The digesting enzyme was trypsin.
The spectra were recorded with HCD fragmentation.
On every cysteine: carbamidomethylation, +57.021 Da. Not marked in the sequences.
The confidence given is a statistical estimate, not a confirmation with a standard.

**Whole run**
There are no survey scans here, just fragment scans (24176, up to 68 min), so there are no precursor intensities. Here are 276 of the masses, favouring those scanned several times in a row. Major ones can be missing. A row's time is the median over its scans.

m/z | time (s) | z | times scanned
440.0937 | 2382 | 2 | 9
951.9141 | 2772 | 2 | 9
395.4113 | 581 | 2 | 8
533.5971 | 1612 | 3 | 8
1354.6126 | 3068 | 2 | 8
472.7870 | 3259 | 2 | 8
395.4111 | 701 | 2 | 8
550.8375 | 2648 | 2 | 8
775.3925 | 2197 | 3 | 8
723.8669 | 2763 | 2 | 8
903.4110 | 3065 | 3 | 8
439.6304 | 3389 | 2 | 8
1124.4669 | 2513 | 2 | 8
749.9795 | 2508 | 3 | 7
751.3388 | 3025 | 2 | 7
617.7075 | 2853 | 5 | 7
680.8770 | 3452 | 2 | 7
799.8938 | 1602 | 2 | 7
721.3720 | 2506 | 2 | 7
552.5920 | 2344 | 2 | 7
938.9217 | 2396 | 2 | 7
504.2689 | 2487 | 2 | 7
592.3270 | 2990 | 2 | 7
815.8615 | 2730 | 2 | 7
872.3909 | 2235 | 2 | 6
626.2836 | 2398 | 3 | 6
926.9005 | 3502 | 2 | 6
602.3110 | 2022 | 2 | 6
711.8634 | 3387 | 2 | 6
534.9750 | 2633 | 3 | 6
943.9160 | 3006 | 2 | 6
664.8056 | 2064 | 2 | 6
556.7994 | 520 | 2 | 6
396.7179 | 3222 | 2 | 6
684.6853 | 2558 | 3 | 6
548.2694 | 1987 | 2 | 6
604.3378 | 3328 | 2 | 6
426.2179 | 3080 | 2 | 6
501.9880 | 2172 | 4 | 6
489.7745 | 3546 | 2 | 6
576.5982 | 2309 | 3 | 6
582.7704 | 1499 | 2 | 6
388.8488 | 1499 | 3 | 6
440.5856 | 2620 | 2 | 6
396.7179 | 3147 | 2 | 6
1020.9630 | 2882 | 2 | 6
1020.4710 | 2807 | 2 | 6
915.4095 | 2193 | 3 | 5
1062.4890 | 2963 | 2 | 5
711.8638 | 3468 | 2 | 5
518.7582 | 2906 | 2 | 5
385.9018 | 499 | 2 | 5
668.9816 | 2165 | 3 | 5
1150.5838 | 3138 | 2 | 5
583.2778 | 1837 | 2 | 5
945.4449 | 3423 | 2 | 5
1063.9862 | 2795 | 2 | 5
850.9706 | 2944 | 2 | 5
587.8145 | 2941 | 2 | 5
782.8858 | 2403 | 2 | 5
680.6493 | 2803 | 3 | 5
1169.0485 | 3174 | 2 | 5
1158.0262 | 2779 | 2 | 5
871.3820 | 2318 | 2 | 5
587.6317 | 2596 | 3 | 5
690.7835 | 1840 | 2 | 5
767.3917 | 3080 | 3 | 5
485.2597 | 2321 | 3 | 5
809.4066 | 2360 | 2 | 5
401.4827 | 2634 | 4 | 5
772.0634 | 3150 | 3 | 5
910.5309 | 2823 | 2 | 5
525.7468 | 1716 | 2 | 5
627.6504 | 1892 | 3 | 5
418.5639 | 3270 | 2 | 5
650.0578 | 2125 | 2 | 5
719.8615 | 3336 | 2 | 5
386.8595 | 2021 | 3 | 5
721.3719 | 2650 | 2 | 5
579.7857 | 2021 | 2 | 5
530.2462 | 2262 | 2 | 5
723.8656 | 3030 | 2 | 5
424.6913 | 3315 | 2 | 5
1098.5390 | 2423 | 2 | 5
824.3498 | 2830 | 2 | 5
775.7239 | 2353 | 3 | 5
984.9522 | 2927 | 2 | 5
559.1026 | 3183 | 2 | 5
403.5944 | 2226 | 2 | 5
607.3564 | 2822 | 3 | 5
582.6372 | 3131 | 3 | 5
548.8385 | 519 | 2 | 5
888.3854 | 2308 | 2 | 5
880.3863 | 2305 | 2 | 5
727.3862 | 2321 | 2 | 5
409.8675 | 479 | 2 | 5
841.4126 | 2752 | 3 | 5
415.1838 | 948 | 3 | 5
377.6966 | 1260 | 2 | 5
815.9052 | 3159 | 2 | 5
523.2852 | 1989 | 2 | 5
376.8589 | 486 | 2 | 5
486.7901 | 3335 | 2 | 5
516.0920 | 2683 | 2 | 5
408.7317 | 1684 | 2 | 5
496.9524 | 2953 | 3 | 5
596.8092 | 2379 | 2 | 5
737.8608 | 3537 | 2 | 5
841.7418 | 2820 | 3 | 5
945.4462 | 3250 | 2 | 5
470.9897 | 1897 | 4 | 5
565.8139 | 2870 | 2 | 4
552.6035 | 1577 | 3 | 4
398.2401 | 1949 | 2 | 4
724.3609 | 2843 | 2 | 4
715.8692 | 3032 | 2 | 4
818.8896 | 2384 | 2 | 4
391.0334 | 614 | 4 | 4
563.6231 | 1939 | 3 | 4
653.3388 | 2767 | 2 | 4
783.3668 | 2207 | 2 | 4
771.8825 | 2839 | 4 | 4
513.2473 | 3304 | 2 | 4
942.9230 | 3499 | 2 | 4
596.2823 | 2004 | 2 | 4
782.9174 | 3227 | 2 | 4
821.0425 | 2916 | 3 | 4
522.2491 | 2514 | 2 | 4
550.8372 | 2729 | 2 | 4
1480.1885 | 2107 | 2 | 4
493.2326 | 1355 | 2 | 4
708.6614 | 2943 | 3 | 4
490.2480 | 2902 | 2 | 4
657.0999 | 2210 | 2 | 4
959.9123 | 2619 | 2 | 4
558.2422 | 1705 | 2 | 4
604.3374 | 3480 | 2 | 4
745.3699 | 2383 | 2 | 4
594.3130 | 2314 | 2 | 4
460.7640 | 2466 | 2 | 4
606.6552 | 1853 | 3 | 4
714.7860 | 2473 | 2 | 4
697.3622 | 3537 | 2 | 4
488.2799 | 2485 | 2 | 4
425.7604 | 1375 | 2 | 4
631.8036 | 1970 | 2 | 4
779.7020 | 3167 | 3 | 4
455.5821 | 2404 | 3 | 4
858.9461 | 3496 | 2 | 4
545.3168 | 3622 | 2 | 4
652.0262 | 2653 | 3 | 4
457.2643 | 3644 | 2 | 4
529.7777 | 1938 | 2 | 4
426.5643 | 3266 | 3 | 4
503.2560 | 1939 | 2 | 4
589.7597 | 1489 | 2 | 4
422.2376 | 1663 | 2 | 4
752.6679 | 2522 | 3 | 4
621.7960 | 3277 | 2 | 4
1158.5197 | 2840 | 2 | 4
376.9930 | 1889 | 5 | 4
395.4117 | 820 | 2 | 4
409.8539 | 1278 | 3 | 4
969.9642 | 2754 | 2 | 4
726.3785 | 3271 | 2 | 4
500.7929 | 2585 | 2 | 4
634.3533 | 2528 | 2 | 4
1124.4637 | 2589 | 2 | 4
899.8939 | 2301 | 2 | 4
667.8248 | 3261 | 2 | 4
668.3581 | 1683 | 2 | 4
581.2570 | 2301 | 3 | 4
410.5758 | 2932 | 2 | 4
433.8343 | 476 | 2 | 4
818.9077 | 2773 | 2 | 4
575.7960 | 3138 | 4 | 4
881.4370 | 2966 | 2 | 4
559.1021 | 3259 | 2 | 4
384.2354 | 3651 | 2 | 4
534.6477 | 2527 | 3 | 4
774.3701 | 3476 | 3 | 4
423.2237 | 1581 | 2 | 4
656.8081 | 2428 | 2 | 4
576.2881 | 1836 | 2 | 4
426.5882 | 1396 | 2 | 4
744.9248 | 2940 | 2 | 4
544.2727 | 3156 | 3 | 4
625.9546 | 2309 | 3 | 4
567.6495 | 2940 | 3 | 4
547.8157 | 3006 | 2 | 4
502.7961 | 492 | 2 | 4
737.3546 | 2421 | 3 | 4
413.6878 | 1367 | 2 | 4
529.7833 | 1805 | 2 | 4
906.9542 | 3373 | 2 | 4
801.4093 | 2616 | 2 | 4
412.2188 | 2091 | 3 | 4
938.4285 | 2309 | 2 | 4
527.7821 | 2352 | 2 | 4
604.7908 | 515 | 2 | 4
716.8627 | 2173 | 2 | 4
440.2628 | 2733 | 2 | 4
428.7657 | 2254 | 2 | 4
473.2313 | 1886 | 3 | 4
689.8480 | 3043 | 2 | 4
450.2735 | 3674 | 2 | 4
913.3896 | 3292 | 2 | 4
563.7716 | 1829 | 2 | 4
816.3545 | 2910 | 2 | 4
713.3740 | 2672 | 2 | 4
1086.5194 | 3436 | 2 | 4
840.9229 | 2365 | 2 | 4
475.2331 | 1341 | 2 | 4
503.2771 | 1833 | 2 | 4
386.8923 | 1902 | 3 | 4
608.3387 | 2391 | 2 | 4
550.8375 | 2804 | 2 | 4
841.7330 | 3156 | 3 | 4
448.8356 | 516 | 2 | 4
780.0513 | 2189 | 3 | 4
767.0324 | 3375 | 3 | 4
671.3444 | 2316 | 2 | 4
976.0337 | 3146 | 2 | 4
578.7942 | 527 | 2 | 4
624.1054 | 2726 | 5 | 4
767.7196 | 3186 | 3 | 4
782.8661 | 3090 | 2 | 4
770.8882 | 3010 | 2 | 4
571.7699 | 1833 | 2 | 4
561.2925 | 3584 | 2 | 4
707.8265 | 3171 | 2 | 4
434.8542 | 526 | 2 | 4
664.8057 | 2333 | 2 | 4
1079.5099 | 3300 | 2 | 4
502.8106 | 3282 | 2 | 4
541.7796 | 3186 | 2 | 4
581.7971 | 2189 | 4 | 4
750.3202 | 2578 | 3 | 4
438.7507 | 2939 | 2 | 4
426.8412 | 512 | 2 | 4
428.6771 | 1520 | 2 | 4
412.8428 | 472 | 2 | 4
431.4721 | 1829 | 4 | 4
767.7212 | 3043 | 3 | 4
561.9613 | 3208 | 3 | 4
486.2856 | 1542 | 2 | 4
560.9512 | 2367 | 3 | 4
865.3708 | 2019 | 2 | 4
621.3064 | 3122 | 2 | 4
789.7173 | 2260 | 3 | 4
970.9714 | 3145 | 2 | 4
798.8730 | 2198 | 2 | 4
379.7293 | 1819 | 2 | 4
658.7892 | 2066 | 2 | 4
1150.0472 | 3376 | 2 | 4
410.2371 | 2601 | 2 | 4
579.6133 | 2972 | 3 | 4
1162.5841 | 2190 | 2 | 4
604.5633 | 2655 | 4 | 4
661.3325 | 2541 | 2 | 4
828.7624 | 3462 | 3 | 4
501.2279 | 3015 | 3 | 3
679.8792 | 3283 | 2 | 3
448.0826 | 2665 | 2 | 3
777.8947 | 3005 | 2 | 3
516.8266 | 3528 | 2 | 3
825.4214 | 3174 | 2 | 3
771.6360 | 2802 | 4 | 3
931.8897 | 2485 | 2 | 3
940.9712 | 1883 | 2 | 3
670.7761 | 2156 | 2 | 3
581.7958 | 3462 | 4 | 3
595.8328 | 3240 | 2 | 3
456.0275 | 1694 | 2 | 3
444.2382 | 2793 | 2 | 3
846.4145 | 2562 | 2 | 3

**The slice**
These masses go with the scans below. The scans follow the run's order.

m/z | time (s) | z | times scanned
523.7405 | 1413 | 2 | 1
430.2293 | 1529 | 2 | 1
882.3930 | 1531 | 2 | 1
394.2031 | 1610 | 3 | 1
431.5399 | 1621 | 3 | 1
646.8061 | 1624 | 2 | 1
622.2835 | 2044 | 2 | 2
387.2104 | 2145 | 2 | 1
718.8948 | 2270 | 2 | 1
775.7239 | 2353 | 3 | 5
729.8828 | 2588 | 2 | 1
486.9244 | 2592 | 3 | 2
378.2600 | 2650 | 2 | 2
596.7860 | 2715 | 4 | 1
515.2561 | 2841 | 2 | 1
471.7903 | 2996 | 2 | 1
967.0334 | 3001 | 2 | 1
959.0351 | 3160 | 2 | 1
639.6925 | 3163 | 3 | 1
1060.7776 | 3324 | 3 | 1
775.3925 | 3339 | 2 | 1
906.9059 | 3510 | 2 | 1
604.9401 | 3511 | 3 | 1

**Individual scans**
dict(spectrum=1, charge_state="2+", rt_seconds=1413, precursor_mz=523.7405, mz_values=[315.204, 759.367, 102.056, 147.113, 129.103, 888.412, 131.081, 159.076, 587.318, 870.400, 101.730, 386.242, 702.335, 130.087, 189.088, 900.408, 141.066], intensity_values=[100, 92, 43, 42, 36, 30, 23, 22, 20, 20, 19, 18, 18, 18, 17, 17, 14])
Best match: ASEGDSNAPAK
Assignment confidence: 99%
Peak identities: 102.056 -> immonium E, 129.103 -> y1-18, 130.087 -> y1-17, 131.081 -> a2, 141.066 -> b2-18, 147.113 -> y1, 159.076 -> b2, 315.204 -> y3, 386.242 -> y4, 587.318 -> y6, 702.335 -> y7, 759.367 -> y8, 870.400 -> y9-18, 888.412 -> y9

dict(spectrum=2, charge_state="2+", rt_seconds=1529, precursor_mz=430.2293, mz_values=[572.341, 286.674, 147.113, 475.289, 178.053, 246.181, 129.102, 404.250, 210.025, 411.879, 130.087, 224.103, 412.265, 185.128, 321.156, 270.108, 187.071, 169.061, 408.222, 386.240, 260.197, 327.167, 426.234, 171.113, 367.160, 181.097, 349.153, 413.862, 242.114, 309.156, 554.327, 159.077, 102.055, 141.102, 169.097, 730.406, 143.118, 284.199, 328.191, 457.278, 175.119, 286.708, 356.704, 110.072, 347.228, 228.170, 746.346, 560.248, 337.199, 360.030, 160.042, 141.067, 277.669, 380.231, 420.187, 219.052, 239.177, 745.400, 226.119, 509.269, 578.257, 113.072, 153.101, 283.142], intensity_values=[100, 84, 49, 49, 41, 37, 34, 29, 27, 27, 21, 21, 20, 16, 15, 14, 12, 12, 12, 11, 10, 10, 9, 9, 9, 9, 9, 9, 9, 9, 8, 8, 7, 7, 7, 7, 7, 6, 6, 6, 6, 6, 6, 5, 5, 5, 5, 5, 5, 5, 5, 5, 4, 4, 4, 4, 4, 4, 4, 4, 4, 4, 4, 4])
Best match: EGTPAGTVK
Assignment confidence: 99%
Peak identities: 102.055 -> a1, 129.102 -> y1-18, 130.087 -> y1-17, 141.102 -> PA-28 internal, 147.113 -> y1, 159.077 -> a2, 169.061 -> b2-18, 169.097 -> PA internal, 187.071 -> b2, 226.119 -> PAG internal, 228.170 -> y2-18, 246.181 -> y2, 270.108 -> b3-18, 277.669 -> y6-18^2, 286.674 -> y6^2, 327.167 -> GTPA internal, 328.191 -> y7-18^2, 337.199 -> y7^2, 347.228 -> y3, 356.704 -> y8-18^2, 367.160 -> b4-18, 386.240 -> y4-18, 404.250 -> y4, 426.234 -> PAGTV internal, 457.278 -> y5-18, 475.289 -> y5, 554.327 -> y6-18, 572.341 -> y6, 730.406 -> y8

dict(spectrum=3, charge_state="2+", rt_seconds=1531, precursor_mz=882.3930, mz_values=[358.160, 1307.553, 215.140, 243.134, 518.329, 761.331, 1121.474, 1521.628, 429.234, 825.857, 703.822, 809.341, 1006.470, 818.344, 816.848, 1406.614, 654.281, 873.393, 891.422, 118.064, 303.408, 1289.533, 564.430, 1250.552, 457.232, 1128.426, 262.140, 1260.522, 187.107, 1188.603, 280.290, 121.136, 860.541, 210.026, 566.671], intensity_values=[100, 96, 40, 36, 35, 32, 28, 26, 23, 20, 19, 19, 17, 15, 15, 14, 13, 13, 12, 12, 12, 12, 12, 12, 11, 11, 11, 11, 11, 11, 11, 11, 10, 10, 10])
Best match: IEDVGEDDEEDKKDK
Assignment confidence: 99%
Peak identities: 215.140 -> a2, 243.134 -> b2, 262.140 -> y2, 358.160 -> b3, 429.234 -> a4, 457.232 -> b4, 518.329 -> y4, 654.281 -> y11^2, 703.822 -> y12^2, 761.331 -> y13^2, 809.341 -> b14^2, 816.848 -> y14-18^2, 825.857 -> y14^2, 873.393 -> parent-18^2, 1006.470 -> y8, 1121.474 -> y9, 1250.552 -> y10, 1289.533 -> y11-18, 1307.553 -> y11, 1406.614 -> y12, 1521.628 -> y13

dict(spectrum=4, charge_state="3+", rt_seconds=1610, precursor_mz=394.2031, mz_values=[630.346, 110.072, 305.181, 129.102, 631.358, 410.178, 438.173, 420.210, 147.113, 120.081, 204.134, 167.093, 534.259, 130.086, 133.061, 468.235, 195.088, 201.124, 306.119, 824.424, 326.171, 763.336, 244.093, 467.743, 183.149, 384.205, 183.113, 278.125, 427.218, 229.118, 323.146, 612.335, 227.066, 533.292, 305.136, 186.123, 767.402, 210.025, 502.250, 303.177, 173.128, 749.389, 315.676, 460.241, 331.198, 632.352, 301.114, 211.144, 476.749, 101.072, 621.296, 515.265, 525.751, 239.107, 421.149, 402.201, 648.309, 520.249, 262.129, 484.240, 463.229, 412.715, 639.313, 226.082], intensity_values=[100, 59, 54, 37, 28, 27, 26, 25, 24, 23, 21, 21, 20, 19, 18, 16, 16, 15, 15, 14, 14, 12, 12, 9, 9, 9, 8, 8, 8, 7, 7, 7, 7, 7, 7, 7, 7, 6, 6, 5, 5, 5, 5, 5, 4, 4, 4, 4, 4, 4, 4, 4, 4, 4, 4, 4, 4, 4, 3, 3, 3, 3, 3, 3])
Best match: IDQGHPIDTGK
Assignment confidence: 99%
Peak identities: 101.072 -> immonium Q, 110.072 -> immonium H, 129.102 -> y1-18, 130.086 -> y1-17, 147.113 -> y1, 167.093 -> GH-28 internal, 183.149 -> PI-28 internal, 186.123 -> y2-18, 195.088 -> GH internal, 201.124 -> a2, 204.134 -> y2, 211.144 -> PI internal, 229.118 -> b2, 244.093 -> DQ internal, 301.114 -> DQG internal, 305.181 -> y3, 315.676 -> y6^2, 323.146 -> QGH internal, 326.171 -> PID internal, 384.205 -> y7^2, 402.201 -> y4-18, 412.715 -> y8^2, 420.210 -> y4, 427.218 -> PIDT internal, 438.173 -> DQGH internal, 463.229 -> HPID internal, 467.743 -> y9-18^2, 468.235 -> y9-17^2, 476.749 -> y9^2, 484.240 -> PIDTG internal, 525.751 -> y10-17^2, 533.292 -> y5, 534.259 -> y10^2, 612.335 -> y6-18, 630.346 -> y6, 648.309 -> b6, 749.389 -> y7-18, 767.402 -> y7, 824.424 -> y8

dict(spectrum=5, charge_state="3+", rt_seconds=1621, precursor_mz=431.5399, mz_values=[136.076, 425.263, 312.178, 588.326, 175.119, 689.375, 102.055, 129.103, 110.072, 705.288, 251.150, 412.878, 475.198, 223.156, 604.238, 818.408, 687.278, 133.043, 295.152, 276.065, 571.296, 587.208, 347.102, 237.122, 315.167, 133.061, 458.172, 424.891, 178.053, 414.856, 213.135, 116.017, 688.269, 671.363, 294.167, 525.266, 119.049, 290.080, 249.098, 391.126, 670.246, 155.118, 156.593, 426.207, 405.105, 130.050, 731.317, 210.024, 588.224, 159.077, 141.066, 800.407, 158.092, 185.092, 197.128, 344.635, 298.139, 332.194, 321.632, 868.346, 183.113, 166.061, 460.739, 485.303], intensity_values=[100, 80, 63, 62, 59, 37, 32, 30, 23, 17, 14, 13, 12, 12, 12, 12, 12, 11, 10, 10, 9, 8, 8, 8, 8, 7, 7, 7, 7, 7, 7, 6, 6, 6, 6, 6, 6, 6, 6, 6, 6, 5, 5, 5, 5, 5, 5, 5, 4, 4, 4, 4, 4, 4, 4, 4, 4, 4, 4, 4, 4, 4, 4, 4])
Best match: KADCETYLHR
Assignment confidence: 99%
Peak identities: 102.055 -> immonium E, 110.072 -> immonium H, 133.043 -> immonium C(cam), 136.076 -> immonium Y, 156.593 -> y2^2, 158.092 -> y1-17, 175.119 -> y1, 183.113 -> b2-17, 213.135 -> y3^2, 223.156 -> LH-28 internal, 251.150 -> LH internal, 276.065 -> DC internal, 290.080 -> CE internal, 294.167 -> y2-18, 295.152 -> y2-17, 298.139 -> b3-17, 312.178 -> y2, 315.167 -> b3, 344.635 -> b6-17^2, 347.102 -> ADC internal, 391.126 -> CET internal, 405.105 -> DCE internal, 425.263 -> y3, 458.172 -> b4-17, 475.198 -> b4, 571.296 -> y4-17, 587.208 -> b5-17, 588.326 -> y4, 604.238 -> b5, 671.363 -> y5-18, 687.278 -> b6-18, 689.375 -> y5, 705.288 -> b6, 800.407 -> y6-18, 868.346 -> b7

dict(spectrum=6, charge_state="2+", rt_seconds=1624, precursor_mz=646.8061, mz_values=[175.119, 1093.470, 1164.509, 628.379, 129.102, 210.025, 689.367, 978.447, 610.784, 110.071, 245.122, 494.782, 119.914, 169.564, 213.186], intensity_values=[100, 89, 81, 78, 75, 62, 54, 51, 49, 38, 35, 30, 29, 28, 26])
Best match: KADCETYLHR
Assignment confidence: 99%
Peak identities: 110.071 -> immonium H, 175.119 -> y1, 689.367 -> y5, 978.447 -> y7, 1093.470 -> y8, 1164.509 -> y9

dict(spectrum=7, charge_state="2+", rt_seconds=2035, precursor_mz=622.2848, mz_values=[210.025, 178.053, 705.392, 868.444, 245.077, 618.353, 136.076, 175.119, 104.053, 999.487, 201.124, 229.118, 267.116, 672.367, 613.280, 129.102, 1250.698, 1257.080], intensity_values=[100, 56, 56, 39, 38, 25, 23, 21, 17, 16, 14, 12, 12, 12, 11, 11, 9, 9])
Best match: EDMYSSLKDR
Assignment confidence: 99%
Peak identities: 104.053 -> immonium M, 136.076 -> immonium Y, 175.119 -> y1, 201.124 -> SL internal, 245.077 -> b2, 613.280 -> parent-18^2, 618.353 -> y5, 705.392 -> y6, 868.444 -> y7, 999.487 -> y8

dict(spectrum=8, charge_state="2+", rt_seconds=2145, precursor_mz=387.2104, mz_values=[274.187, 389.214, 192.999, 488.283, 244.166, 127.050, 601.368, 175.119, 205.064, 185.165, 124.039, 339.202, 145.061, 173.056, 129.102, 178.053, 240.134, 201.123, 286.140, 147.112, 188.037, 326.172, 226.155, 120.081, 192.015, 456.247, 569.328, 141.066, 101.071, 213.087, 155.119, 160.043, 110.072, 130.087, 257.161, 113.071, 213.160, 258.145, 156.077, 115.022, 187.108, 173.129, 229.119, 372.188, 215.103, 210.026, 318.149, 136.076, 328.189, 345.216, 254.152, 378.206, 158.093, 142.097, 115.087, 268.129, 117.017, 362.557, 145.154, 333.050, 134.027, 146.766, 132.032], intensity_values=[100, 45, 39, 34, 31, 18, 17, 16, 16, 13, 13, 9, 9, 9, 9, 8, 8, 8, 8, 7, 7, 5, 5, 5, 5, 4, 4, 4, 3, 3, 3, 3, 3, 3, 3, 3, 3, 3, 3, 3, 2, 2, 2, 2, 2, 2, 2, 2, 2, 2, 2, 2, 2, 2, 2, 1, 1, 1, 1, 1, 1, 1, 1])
Best match: GDLVDVR
Assignment confidence: 99%
Peak identities: 145.061 -> a2, 158.093 -> y1-17, 173.056 -> b2, 175.119 -> y1, 185.165 -> LV-28 internal, 187.108 -> VD-28 internal, 201.123 -> DL-28 internal, 213.160 -> LV internal, 215.103 -> VD internal, 229.119 -> DL internal, 257.161 -> y2-17, 258.145 -> a3, 268.129 -> b3-18, 274.187 -> y2, 286.140 -> b3, 328.189 -> DLV internal, 372.188 -> y3-17, 378.206 -> parent-18^2, 389.214 -> y3, 488.283 -> y4, 601.368 -> y5

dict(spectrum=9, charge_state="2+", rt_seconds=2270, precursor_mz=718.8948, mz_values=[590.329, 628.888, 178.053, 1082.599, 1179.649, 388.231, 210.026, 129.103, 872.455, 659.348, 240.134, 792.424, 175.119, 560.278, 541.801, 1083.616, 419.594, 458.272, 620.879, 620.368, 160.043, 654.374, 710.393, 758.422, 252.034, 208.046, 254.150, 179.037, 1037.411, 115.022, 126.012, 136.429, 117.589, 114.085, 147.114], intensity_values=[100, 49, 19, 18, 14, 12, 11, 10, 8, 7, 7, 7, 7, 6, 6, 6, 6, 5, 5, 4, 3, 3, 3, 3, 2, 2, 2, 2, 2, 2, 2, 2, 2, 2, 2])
Best match: EKPPINVVGDVGGR
Assignment confidence: 99%
Peak identities: 175.119 -> y1, 240.134 -> b2-18, 388.231 -> y4, 541.801 -> y11^2, 560.278 -> y6, 590.329 -> y12^2, 654.374 -> y13^2, 659.348 -> y7, 758.422 -> y8, 872.455 -> y9, 1082.599 -> y11, 1179.649 -> y12

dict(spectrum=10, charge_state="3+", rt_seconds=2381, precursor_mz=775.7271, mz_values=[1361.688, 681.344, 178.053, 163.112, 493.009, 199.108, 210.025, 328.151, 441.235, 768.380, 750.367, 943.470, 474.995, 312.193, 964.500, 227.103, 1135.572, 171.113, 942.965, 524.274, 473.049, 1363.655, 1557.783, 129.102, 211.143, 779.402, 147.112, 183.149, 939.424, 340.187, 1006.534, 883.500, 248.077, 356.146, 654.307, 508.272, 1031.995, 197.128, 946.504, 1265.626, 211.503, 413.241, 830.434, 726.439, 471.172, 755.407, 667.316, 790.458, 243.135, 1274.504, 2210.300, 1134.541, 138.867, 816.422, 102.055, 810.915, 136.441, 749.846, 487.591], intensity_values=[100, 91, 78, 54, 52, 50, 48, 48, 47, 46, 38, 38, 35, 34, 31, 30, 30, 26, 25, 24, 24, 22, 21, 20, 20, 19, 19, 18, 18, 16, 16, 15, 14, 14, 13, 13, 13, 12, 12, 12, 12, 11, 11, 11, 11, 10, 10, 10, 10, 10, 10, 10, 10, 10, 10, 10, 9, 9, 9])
Best match: TPIEPETPVPEEDTSKVETVK
Assignment confidence: 90%
Peak identities: 102.055 -> immonium E, 129.102 -> y1-18, 147.112 -> y1, 171.113 -> a2, 183.149 -> PI-28 internal, 197.128 -> PV internal, 199.108 -> b2, 211.143 -> PI internal, 227.103 -> EP internal, 243.135 -> IE internal, 312.193 -> b3, 328.151 -> PET internal, 340.187 -> PIE internal, 356.146 -> EPE internal, 413.241 -> a4, 441.235 -> b4, 471.172 -> PEED internal, 524.274 -> PETPV internal, 681.344 -> y12^2, 750.367 -> b7-18, 768.380 -> b7, 779.402 -> y14^2, 790.458 -> y7, 942.965 -> y17^2, 943.470 -> y17^2+i, 946.504 -> b9-18, 964.500 -> b9, 1006.534 -> y9, 1031.995 -> b19-17^2, 1135.572 -> y10, 1361.688 -> y12, 1557.783 -> y14

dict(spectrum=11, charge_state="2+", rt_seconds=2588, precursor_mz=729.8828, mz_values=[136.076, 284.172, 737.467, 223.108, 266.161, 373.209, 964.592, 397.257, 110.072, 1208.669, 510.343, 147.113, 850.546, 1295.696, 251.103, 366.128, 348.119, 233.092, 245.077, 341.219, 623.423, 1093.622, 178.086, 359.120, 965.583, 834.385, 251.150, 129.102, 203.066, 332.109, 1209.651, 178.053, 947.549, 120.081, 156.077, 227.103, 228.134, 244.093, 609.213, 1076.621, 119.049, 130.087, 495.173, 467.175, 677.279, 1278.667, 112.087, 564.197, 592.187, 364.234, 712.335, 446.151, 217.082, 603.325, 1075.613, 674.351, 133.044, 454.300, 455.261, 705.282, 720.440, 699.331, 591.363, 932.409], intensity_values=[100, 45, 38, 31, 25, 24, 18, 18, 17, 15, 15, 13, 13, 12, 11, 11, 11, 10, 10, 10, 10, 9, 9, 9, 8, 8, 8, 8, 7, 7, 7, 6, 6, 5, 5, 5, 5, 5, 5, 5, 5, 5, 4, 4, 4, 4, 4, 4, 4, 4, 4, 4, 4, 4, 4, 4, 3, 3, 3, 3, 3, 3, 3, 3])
Best match: YSDENINLLIHK
Assignment confidence: 99%
Peak identities: 110.072 -> immonium H, 129.102 -> y1-18, 130.087 -> y1-17, 136.076 -> immonium Y, 147.113 -> y1, 203.066 -> SD internal, 217.082 -> DE-28 internal, 223.108 -> a2, 228.134 -> NI internal, 233.092 -> b2-18, 244.093 -> EN internal, 245.077 -> DE internal, 251.103 -> b2, 251.150 -> IH internal, 266.161 -> y2-18, 284.172 -> y2, 332.109 -> SDE internal, 341.219 -> INL internal, 348.119 -> b3-18, 359.120 -> DEN internal, 364.234 -> LIH internal, 366.128 -> b3, 397.257 -> y3, 446.151 -> SDEN internal, 454.300 -> INLL internal, 455.261 -> NINL internal, 467.175 -> a4, 495.173 -> b4, 510.343 -> y4, 592.187 -> b5-17, 609.213 -> b5, 623.423 -> y5, 705.282 -> b6-17, 720.440 -> y6-17, 737.467 -> y6, 850.546 -> y7, 932.409 -> b8-17, 964.592 -> y8, 1075.613 -> y9-18, 1076.621 -> y9-17, 1093.622 -> y9, 1208.669 -> y10, 1278.667 -> y11-17, 1295.696 -> y11

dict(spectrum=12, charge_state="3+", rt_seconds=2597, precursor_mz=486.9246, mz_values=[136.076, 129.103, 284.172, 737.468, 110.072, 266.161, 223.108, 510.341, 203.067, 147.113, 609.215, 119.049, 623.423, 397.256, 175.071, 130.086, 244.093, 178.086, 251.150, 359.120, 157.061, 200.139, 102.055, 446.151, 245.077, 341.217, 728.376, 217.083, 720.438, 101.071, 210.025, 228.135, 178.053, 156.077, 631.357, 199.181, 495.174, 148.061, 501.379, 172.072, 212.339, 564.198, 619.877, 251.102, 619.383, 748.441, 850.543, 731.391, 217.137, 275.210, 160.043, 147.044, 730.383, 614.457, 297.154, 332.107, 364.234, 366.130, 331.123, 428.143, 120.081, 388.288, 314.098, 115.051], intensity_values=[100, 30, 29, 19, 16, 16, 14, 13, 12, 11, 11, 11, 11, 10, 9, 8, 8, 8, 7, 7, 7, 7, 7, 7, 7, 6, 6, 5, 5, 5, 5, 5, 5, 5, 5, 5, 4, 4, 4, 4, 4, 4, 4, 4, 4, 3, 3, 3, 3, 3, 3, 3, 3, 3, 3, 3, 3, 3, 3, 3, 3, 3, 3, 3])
Same neutral mass as scan 11, at another charge and at about the same time. Recurring here: that scan's b5, y1, y2, y3, y4, y5, y6 and y7.
Best match: YSDENINLLIHK
Assignment confidence: 99%
Peak identities: 102.055 -> immonium E, 110.072 -> immonium H, 129.103 -> y1-18, 130.086 -> y1-17, 136.076 -> immonium Y, 147.113 -> y1, 175.071 -> SD-28 internal, 200.139 -> NI-28 internal, 203.067 -> SD internal, 217.083 -> DE-28 internal, 223.108 -> a2, 228.135 -> NI internal, 244.093 -> EN internal, 245.077 -> DE internal, 251.102 -> b2, 251.150 -> IH internal, 266.161 -> y2-18, 284.172 -> y2, 314.098 -> SDE-18 internal, 332.107 -> SDE internal, 341.217 -> INL internal, 359.120 -> DEN internal, 364.234 -> LIH internal, 366.130 -> b3, 397.256 -> y3, 446.151 -> SDEN internal, 495.174 -> b4, 510.341 -> y4, 609.215 -> b5, 623.423 -> y5, 720.438 -> y6-17, 737.468 -> y6, 850.543 -> y7

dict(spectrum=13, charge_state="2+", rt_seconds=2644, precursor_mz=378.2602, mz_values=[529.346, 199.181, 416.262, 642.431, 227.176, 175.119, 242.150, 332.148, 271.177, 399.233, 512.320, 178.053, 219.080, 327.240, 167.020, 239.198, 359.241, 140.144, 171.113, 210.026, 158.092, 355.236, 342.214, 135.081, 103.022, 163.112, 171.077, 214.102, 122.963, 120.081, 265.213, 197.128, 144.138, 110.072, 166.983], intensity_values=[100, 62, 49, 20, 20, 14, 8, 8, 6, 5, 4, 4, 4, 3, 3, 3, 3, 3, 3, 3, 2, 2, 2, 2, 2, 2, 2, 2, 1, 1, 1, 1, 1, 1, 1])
Best match: LLIGAIR
Assignment confidence: 98%
Peak identities: 158.092 -> y1-17, 171.113 -> IG internal, 175.119 -> y1, 199.181 -> a2, 227.176 -> b2, 242.150 -> IGA internal, 271.177 -> y2-17, 342.214 -> y3-17, 355.236 -> LIGA internal, 359.241 -> y3, 399.233 -> y4-17, 416.262 -> y4, 512.320 -> y5-17, 529.346 -> y5, 642.431 -> y6

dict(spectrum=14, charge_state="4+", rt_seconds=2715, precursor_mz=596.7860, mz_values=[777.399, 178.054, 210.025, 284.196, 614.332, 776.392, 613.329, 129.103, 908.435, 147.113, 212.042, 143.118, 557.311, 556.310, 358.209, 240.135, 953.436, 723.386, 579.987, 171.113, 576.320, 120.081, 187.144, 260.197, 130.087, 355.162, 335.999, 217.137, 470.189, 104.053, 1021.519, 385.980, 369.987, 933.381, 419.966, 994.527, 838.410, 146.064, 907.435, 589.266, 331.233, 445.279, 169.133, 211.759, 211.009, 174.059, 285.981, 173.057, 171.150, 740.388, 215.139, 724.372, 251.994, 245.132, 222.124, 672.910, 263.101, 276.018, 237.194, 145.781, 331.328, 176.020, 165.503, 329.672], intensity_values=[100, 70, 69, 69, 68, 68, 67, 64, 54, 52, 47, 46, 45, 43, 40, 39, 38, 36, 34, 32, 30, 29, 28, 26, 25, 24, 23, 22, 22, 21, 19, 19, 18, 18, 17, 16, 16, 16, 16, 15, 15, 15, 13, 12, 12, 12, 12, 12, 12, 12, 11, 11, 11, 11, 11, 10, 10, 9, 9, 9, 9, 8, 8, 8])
Best match: not identified

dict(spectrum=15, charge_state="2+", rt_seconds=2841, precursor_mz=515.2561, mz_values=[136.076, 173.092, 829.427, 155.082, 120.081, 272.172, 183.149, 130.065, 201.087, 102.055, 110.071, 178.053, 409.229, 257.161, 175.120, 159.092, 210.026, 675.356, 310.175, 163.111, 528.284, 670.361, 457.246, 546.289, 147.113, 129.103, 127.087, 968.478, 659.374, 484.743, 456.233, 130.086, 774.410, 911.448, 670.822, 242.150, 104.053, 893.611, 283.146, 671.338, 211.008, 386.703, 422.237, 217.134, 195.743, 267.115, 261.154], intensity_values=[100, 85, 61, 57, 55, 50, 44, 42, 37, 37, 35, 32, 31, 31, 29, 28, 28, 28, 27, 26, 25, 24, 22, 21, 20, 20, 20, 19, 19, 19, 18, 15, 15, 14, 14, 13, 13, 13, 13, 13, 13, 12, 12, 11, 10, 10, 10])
Best match: AEGPFAFYK
Assignment confidence: 99%
Peak identities: 102.055 -> immonium E, 120.081 -> immonium F, 129.103 -> y1-18, 130.086 -> y1-17, 136.076 -> immonium Y, 147.113 -> y1, 173.092 -> a2, 201.087 -> b2, 310.175 -> y2, 386.703 -> y6^2, 457.246 -> y3, 528.284 -> y4, 675.356 -> y5, 829.427 -> y7

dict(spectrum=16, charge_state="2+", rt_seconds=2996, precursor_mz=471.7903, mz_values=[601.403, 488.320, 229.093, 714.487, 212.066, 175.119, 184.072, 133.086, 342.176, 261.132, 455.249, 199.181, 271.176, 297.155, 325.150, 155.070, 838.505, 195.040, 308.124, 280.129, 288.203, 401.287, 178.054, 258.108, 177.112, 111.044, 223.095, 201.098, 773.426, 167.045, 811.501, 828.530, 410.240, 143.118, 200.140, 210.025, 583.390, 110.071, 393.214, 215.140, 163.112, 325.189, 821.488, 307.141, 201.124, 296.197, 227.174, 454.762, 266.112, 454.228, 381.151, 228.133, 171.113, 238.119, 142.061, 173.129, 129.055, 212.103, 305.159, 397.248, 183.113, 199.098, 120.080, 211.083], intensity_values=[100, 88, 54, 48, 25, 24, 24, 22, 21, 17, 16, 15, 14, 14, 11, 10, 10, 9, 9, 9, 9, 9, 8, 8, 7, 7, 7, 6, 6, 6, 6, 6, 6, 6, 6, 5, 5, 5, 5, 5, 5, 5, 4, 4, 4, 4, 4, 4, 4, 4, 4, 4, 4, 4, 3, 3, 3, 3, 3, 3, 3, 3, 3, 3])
Best match: NNLLSIIR
Assignment confidence: 98%
Peak identities: 173.129 -> LS-28 internal, 175.119 -> y1, 183.113 -> LS-18 internal, 199.181 -> LL-28 internal, 200.140 -> NL-28 internal, 201.098 -> a2, 201.124 -> LS internal, 211.083 -> b2-18, 212.066 -> b2-17, 227.174 -> LL internal, 228.133 -> NL internal, 229.093 -> b2, 271.176 -> y2-17, 288.203 -> y2, 325.150 -> b3-17, 342.176 -> b3, 401.287 -> y3, 488.320 -> y4, 583.390 -> y5-18, 601.403 -> y5, 714.487 -> y6, 811.501 -> y7-17, 828.530 -> y7

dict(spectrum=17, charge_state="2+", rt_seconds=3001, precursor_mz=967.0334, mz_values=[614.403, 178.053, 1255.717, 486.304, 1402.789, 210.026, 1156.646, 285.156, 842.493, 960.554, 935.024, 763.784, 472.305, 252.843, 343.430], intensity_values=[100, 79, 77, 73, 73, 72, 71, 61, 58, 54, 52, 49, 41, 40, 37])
Best match: LGNVM[Oxidation]FVNSLIDKPITR
Assignment confidence: 90%
Peak identities: 285.156 -> b3, 486.304 -> y4, 614.403 -> y5, 842.493 -> y7, 935.024 -> parent-64^2, 1156.646 -> y10, 1255.717 -> y11, 1402.789 -> y12

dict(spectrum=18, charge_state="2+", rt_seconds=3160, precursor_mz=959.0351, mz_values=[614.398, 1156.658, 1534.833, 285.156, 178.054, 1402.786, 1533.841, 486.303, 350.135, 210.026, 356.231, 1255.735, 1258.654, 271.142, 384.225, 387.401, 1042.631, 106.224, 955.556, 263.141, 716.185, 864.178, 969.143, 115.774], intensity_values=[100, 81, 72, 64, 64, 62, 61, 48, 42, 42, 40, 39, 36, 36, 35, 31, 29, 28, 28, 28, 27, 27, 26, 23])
Against scan 17, this peptide measures about 16.00 Da lighter. Recurring here: that scan's b3, y4, y5, y10, y11 and y12.
Best match: LGNVMFVNSLIDKPITR
Assignment confidence: 99%
Peak identities: 271.142 -> GNV internal, 285.156 -> b3, 356.231 -> a4, 384.225 -> b4, 486.303 -> y4, 614.398 -> y5, 1042.631 -> y9, 1156.658 -> y10, 1255.735 -> y11, 1402.786 -> y12, 1533.841 -> y13, 1534.833 -> y13+i

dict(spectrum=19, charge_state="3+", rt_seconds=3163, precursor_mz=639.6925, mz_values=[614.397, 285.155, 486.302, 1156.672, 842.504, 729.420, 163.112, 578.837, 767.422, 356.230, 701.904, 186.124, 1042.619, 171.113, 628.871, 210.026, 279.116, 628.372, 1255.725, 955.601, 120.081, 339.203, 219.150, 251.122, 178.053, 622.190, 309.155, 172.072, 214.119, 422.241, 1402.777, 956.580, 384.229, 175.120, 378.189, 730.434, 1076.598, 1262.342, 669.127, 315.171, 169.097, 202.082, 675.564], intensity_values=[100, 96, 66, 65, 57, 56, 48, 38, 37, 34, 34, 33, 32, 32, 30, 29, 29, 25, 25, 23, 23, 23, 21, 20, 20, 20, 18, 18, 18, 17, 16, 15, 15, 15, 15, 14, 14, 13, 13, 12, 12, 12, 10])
The same neutral mass as scan 18, in a different charge state and at about the same time. Shared peaks include that scan's b3, b4, y4, y5, y9, y10 and y11.
Best match: LGNVMFVNSLIDKPITR
Assignment confidence: 99%
Peak identities: 120.081 -> immonium F, 171.113 -> b2, 172.072 -> GN internal, 175.120 -> y1, 186.124 -> y3-18^2, 202.082 -> NS internal, 214.119 -> NV internal, 251.122 -> MF-28 internal, 279.116 -> MF internal, 285.155 -> b3, 356.230 -> a4, 384.229 -> b4, 486.302 -> y4, 578.837 -> y10^2, 614.397 -> y5, 628.372 -> y11^2, 628.871 -> y11^2+i, 701.904 -> y12^2, 729.420 -> y6, 767.422 -> y13^2, 842.504 -> y7, 955.601 -> y8, 1042.619 -> y9, 1156.672 -> y10, 1255.725 -> y11

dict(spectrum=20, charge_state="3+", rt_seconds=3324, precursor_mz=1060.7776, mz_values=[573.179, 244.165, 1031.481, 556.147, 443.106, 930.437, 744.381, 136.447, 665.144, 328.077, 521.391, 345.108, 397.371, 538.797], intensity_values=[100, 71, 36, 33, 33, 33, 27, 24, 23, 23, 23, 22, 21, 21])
Best match: [Acetyl]-ADNDDLLDYEDEEQADQQTADGATEAAPK
Assignment confidence: 60%
Peak identities: 244.165 -> y2, 556.147 -> b5-17, 573.179 -> b5, 744.381 -> y8, 930.437 -> y10, 1031.481 -> y11

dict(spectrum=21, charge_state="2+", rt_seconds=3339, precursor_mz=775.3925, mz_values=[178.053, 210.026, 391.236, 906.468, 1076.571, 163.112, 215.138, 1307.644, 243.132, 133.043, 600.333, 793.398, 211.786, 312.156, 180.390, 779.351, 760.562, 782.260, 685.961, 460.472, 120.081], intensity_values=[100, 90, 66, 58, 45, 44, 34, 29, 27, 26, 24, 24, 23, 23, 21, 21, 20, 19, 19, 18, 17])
Best match: IECAGIICLEPFK
Assignment confidence: 90%
Peak identities: 120.081 -> immonium F, 133.043 -> immonium C(cam), 215.138 -> a2, 243.132 -> b2, 391.236 -> y3, 793.398 -> y6, 906.468 -> y7, 1076.571 -> y9, 1307.644 -> y11

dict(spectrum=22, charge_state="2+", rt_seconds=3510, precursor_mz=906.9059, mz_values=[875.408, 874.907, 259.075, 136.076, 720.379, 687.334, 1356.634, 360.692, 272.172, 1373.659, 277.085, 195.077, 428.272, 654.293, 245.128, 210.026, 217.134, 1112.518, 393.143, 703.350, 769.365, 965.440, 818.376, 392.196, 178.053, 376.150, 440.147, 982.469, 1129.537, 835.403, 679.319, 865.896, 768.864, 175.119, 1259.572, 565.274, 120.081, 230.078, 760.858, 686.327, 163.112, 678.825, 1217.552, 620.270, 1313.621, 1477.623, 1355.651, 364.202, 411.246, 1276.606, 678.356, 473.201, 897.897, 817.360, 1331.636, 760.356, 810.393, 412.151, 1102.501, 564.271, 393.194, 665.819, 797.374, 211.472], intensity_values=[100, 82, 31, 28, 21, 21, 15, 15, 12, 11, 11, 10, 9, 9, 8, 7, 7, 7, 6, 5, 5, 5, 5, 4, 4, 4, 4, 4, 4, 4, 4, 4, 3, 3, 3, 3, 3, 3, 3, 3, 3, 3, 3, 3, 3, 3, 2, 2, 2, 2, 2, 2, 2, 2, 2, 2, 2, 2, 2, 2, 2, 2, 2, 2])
Best match: [Acetyl]-SM[Oxidation]YPFFFDYERPR
Assignment confidence: 99%
Peak identities: 120.081 -> immonium F, 136.076 -> immonium Y, 175.119 -> y1, 217.134 -> PF-28 internal, 245.128 -> PF internal, 259.075 -> b2-18, 272.172 -> y2, 277.085 -> b2, 376.150 -> b3-64, 392.196 -> PFF internal, 411.246 -> y3-17, 412.151 -> a3, 428.272 -> y3, 440.147 -> b3, 473.201 -> b4-64, 565.274 -> y8^2, 620.270 -> b5-64, 654.293 -> PFFFD internal, 678.825 -> y10-17^2, 687.334 -> y10^2, 703.350 -> y5-17, 720.379 -> y5, 760.356 -> y11-17^2, 760.858 -> y11-17^2+i, 768.864 -> y11^2, 769.365 -> y11^2+i, 818.376 -> y6-17, 835.403 -> y6, 874.907 -> parent-64^2, 875.408 -> parent-64^2+i, 897.897 -> parent-18^2, 965.440 -> y7-17, 982.469 -> y7, 1112.518 -> y8-17, 1129.537 -> y8, 1259.572 -> y9-17, 1276.606 -> y9, 1355.651 -> y10-18, 1356.634 -> y10-17, 1373.659 -> y10

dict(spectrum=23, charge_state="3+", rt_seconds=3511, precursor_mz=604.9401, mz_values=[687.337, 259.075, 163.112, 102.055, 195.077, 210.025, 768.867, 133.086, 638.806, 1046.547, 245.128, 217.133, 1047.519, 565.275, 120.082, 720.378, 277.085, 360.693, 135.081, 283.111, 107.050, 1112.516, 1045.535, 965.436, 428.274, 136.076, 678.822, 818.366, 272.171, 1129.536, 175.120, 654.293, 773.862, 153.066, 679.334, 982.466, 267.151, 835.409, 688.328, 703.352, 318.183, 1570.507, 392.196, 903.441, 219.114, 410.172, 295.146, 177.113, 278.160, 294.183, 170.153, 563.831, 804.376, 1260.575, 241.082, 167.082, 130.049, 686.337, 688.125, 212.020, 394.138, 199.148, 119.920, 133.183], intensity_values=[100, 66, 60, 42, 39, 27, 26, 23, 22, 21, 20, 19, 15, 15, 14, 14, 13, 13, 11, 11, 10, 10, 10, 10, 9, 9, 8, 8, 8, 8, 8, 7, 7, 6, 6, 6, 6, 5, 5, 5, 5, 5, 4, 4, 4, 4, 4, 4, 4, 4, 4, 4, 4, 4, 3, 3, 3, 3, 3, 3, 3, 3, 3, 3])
The same neutral mass as scan 22, at another charge and at about the same time. Recurring here: scan 22's y3, y5, y6, y7, y8, y8^2, y10^2 and y11^2.
Best match: [Acetyl]-SM[Oxidation]YPFFFDYERPR
Assignment confidence: 99%
Peak identities: 102.055 -> a1, 120.082 -> immonium F, 130.049 -> b1, 136.076 -> immonium Y, 175.120 -> y1, 217.133 -> PF-28 internal, 245.128 -> PF internal, 259.075 -> b2-18, 267.151 -> FF-28 internal, 272.171 -> y2, 277.085 -> b2, 295.146 -> FF internal, 360.693 -> y5^2, 392.196 -> PFF internal, 410.172 -> FFD internal, 428.274 -> y3, 565.275 -> y8^2, 638.806 -> y9^2, 654.293 -> PFFFD internal, 678.822 -> y10-17^2, 687.337 -> y10^2, 703.352 -> y5-17, 720.378 -> y5, 768.867 -> y11^2, 835.409 -> y6, 965.436 -> y7-17, 982.466 -> y7, 1112.516 -> y8-17, 1129.536 -> y8

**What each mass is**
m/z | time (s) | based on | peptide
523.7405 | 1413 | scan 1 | ASEGDSNAPAK
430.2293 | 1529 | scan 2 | EGTPAGTVK
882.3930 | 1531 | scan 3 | IEDVGEDDEEDKKDK
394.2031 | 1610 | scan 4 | IDQGHPIDTGK
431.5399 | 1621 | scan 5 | KADCETYLHR
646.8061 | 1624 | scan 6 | KADCETYLHR
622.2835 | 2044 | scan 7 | EDMYSSLKDR
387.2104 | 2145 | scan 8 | GDLVDVR
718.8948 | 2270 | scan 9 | EKPPINVVGDVGGR
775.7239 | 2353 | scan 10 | TPIEPETPVPEEDTSKVETVK
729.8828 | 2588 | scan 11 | YSDENINLLIHK
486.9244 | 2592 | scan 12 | YSDENINLLIHK
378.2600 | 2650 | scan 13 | LLIGAIR
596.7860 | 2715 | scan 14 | no label
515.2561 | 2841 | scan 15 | AEGPFAFYK
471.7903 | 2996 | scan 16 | NNLLSIIR
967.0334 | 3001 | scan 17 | LGNVM[Oxidation]FVNSLIDKPITR
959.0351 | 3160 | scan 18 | LGNVMFVNSLIDKPITR
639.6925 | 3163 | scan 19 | LGNVMFVNSLIDKPITR
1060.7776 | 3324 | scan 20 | [Acetyl]-ADNDDLLDYEDEEQADQQTADGATEAAPK (uncertain)
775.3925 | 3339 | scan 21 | IECAGIICLEPFK
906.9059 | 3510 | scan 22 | [Acetyl]-SM[Oxidation]YPFFFDYERPR
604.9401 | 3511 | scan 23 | [Acetyl]-SM[Oxidation]YPFFFDYERPR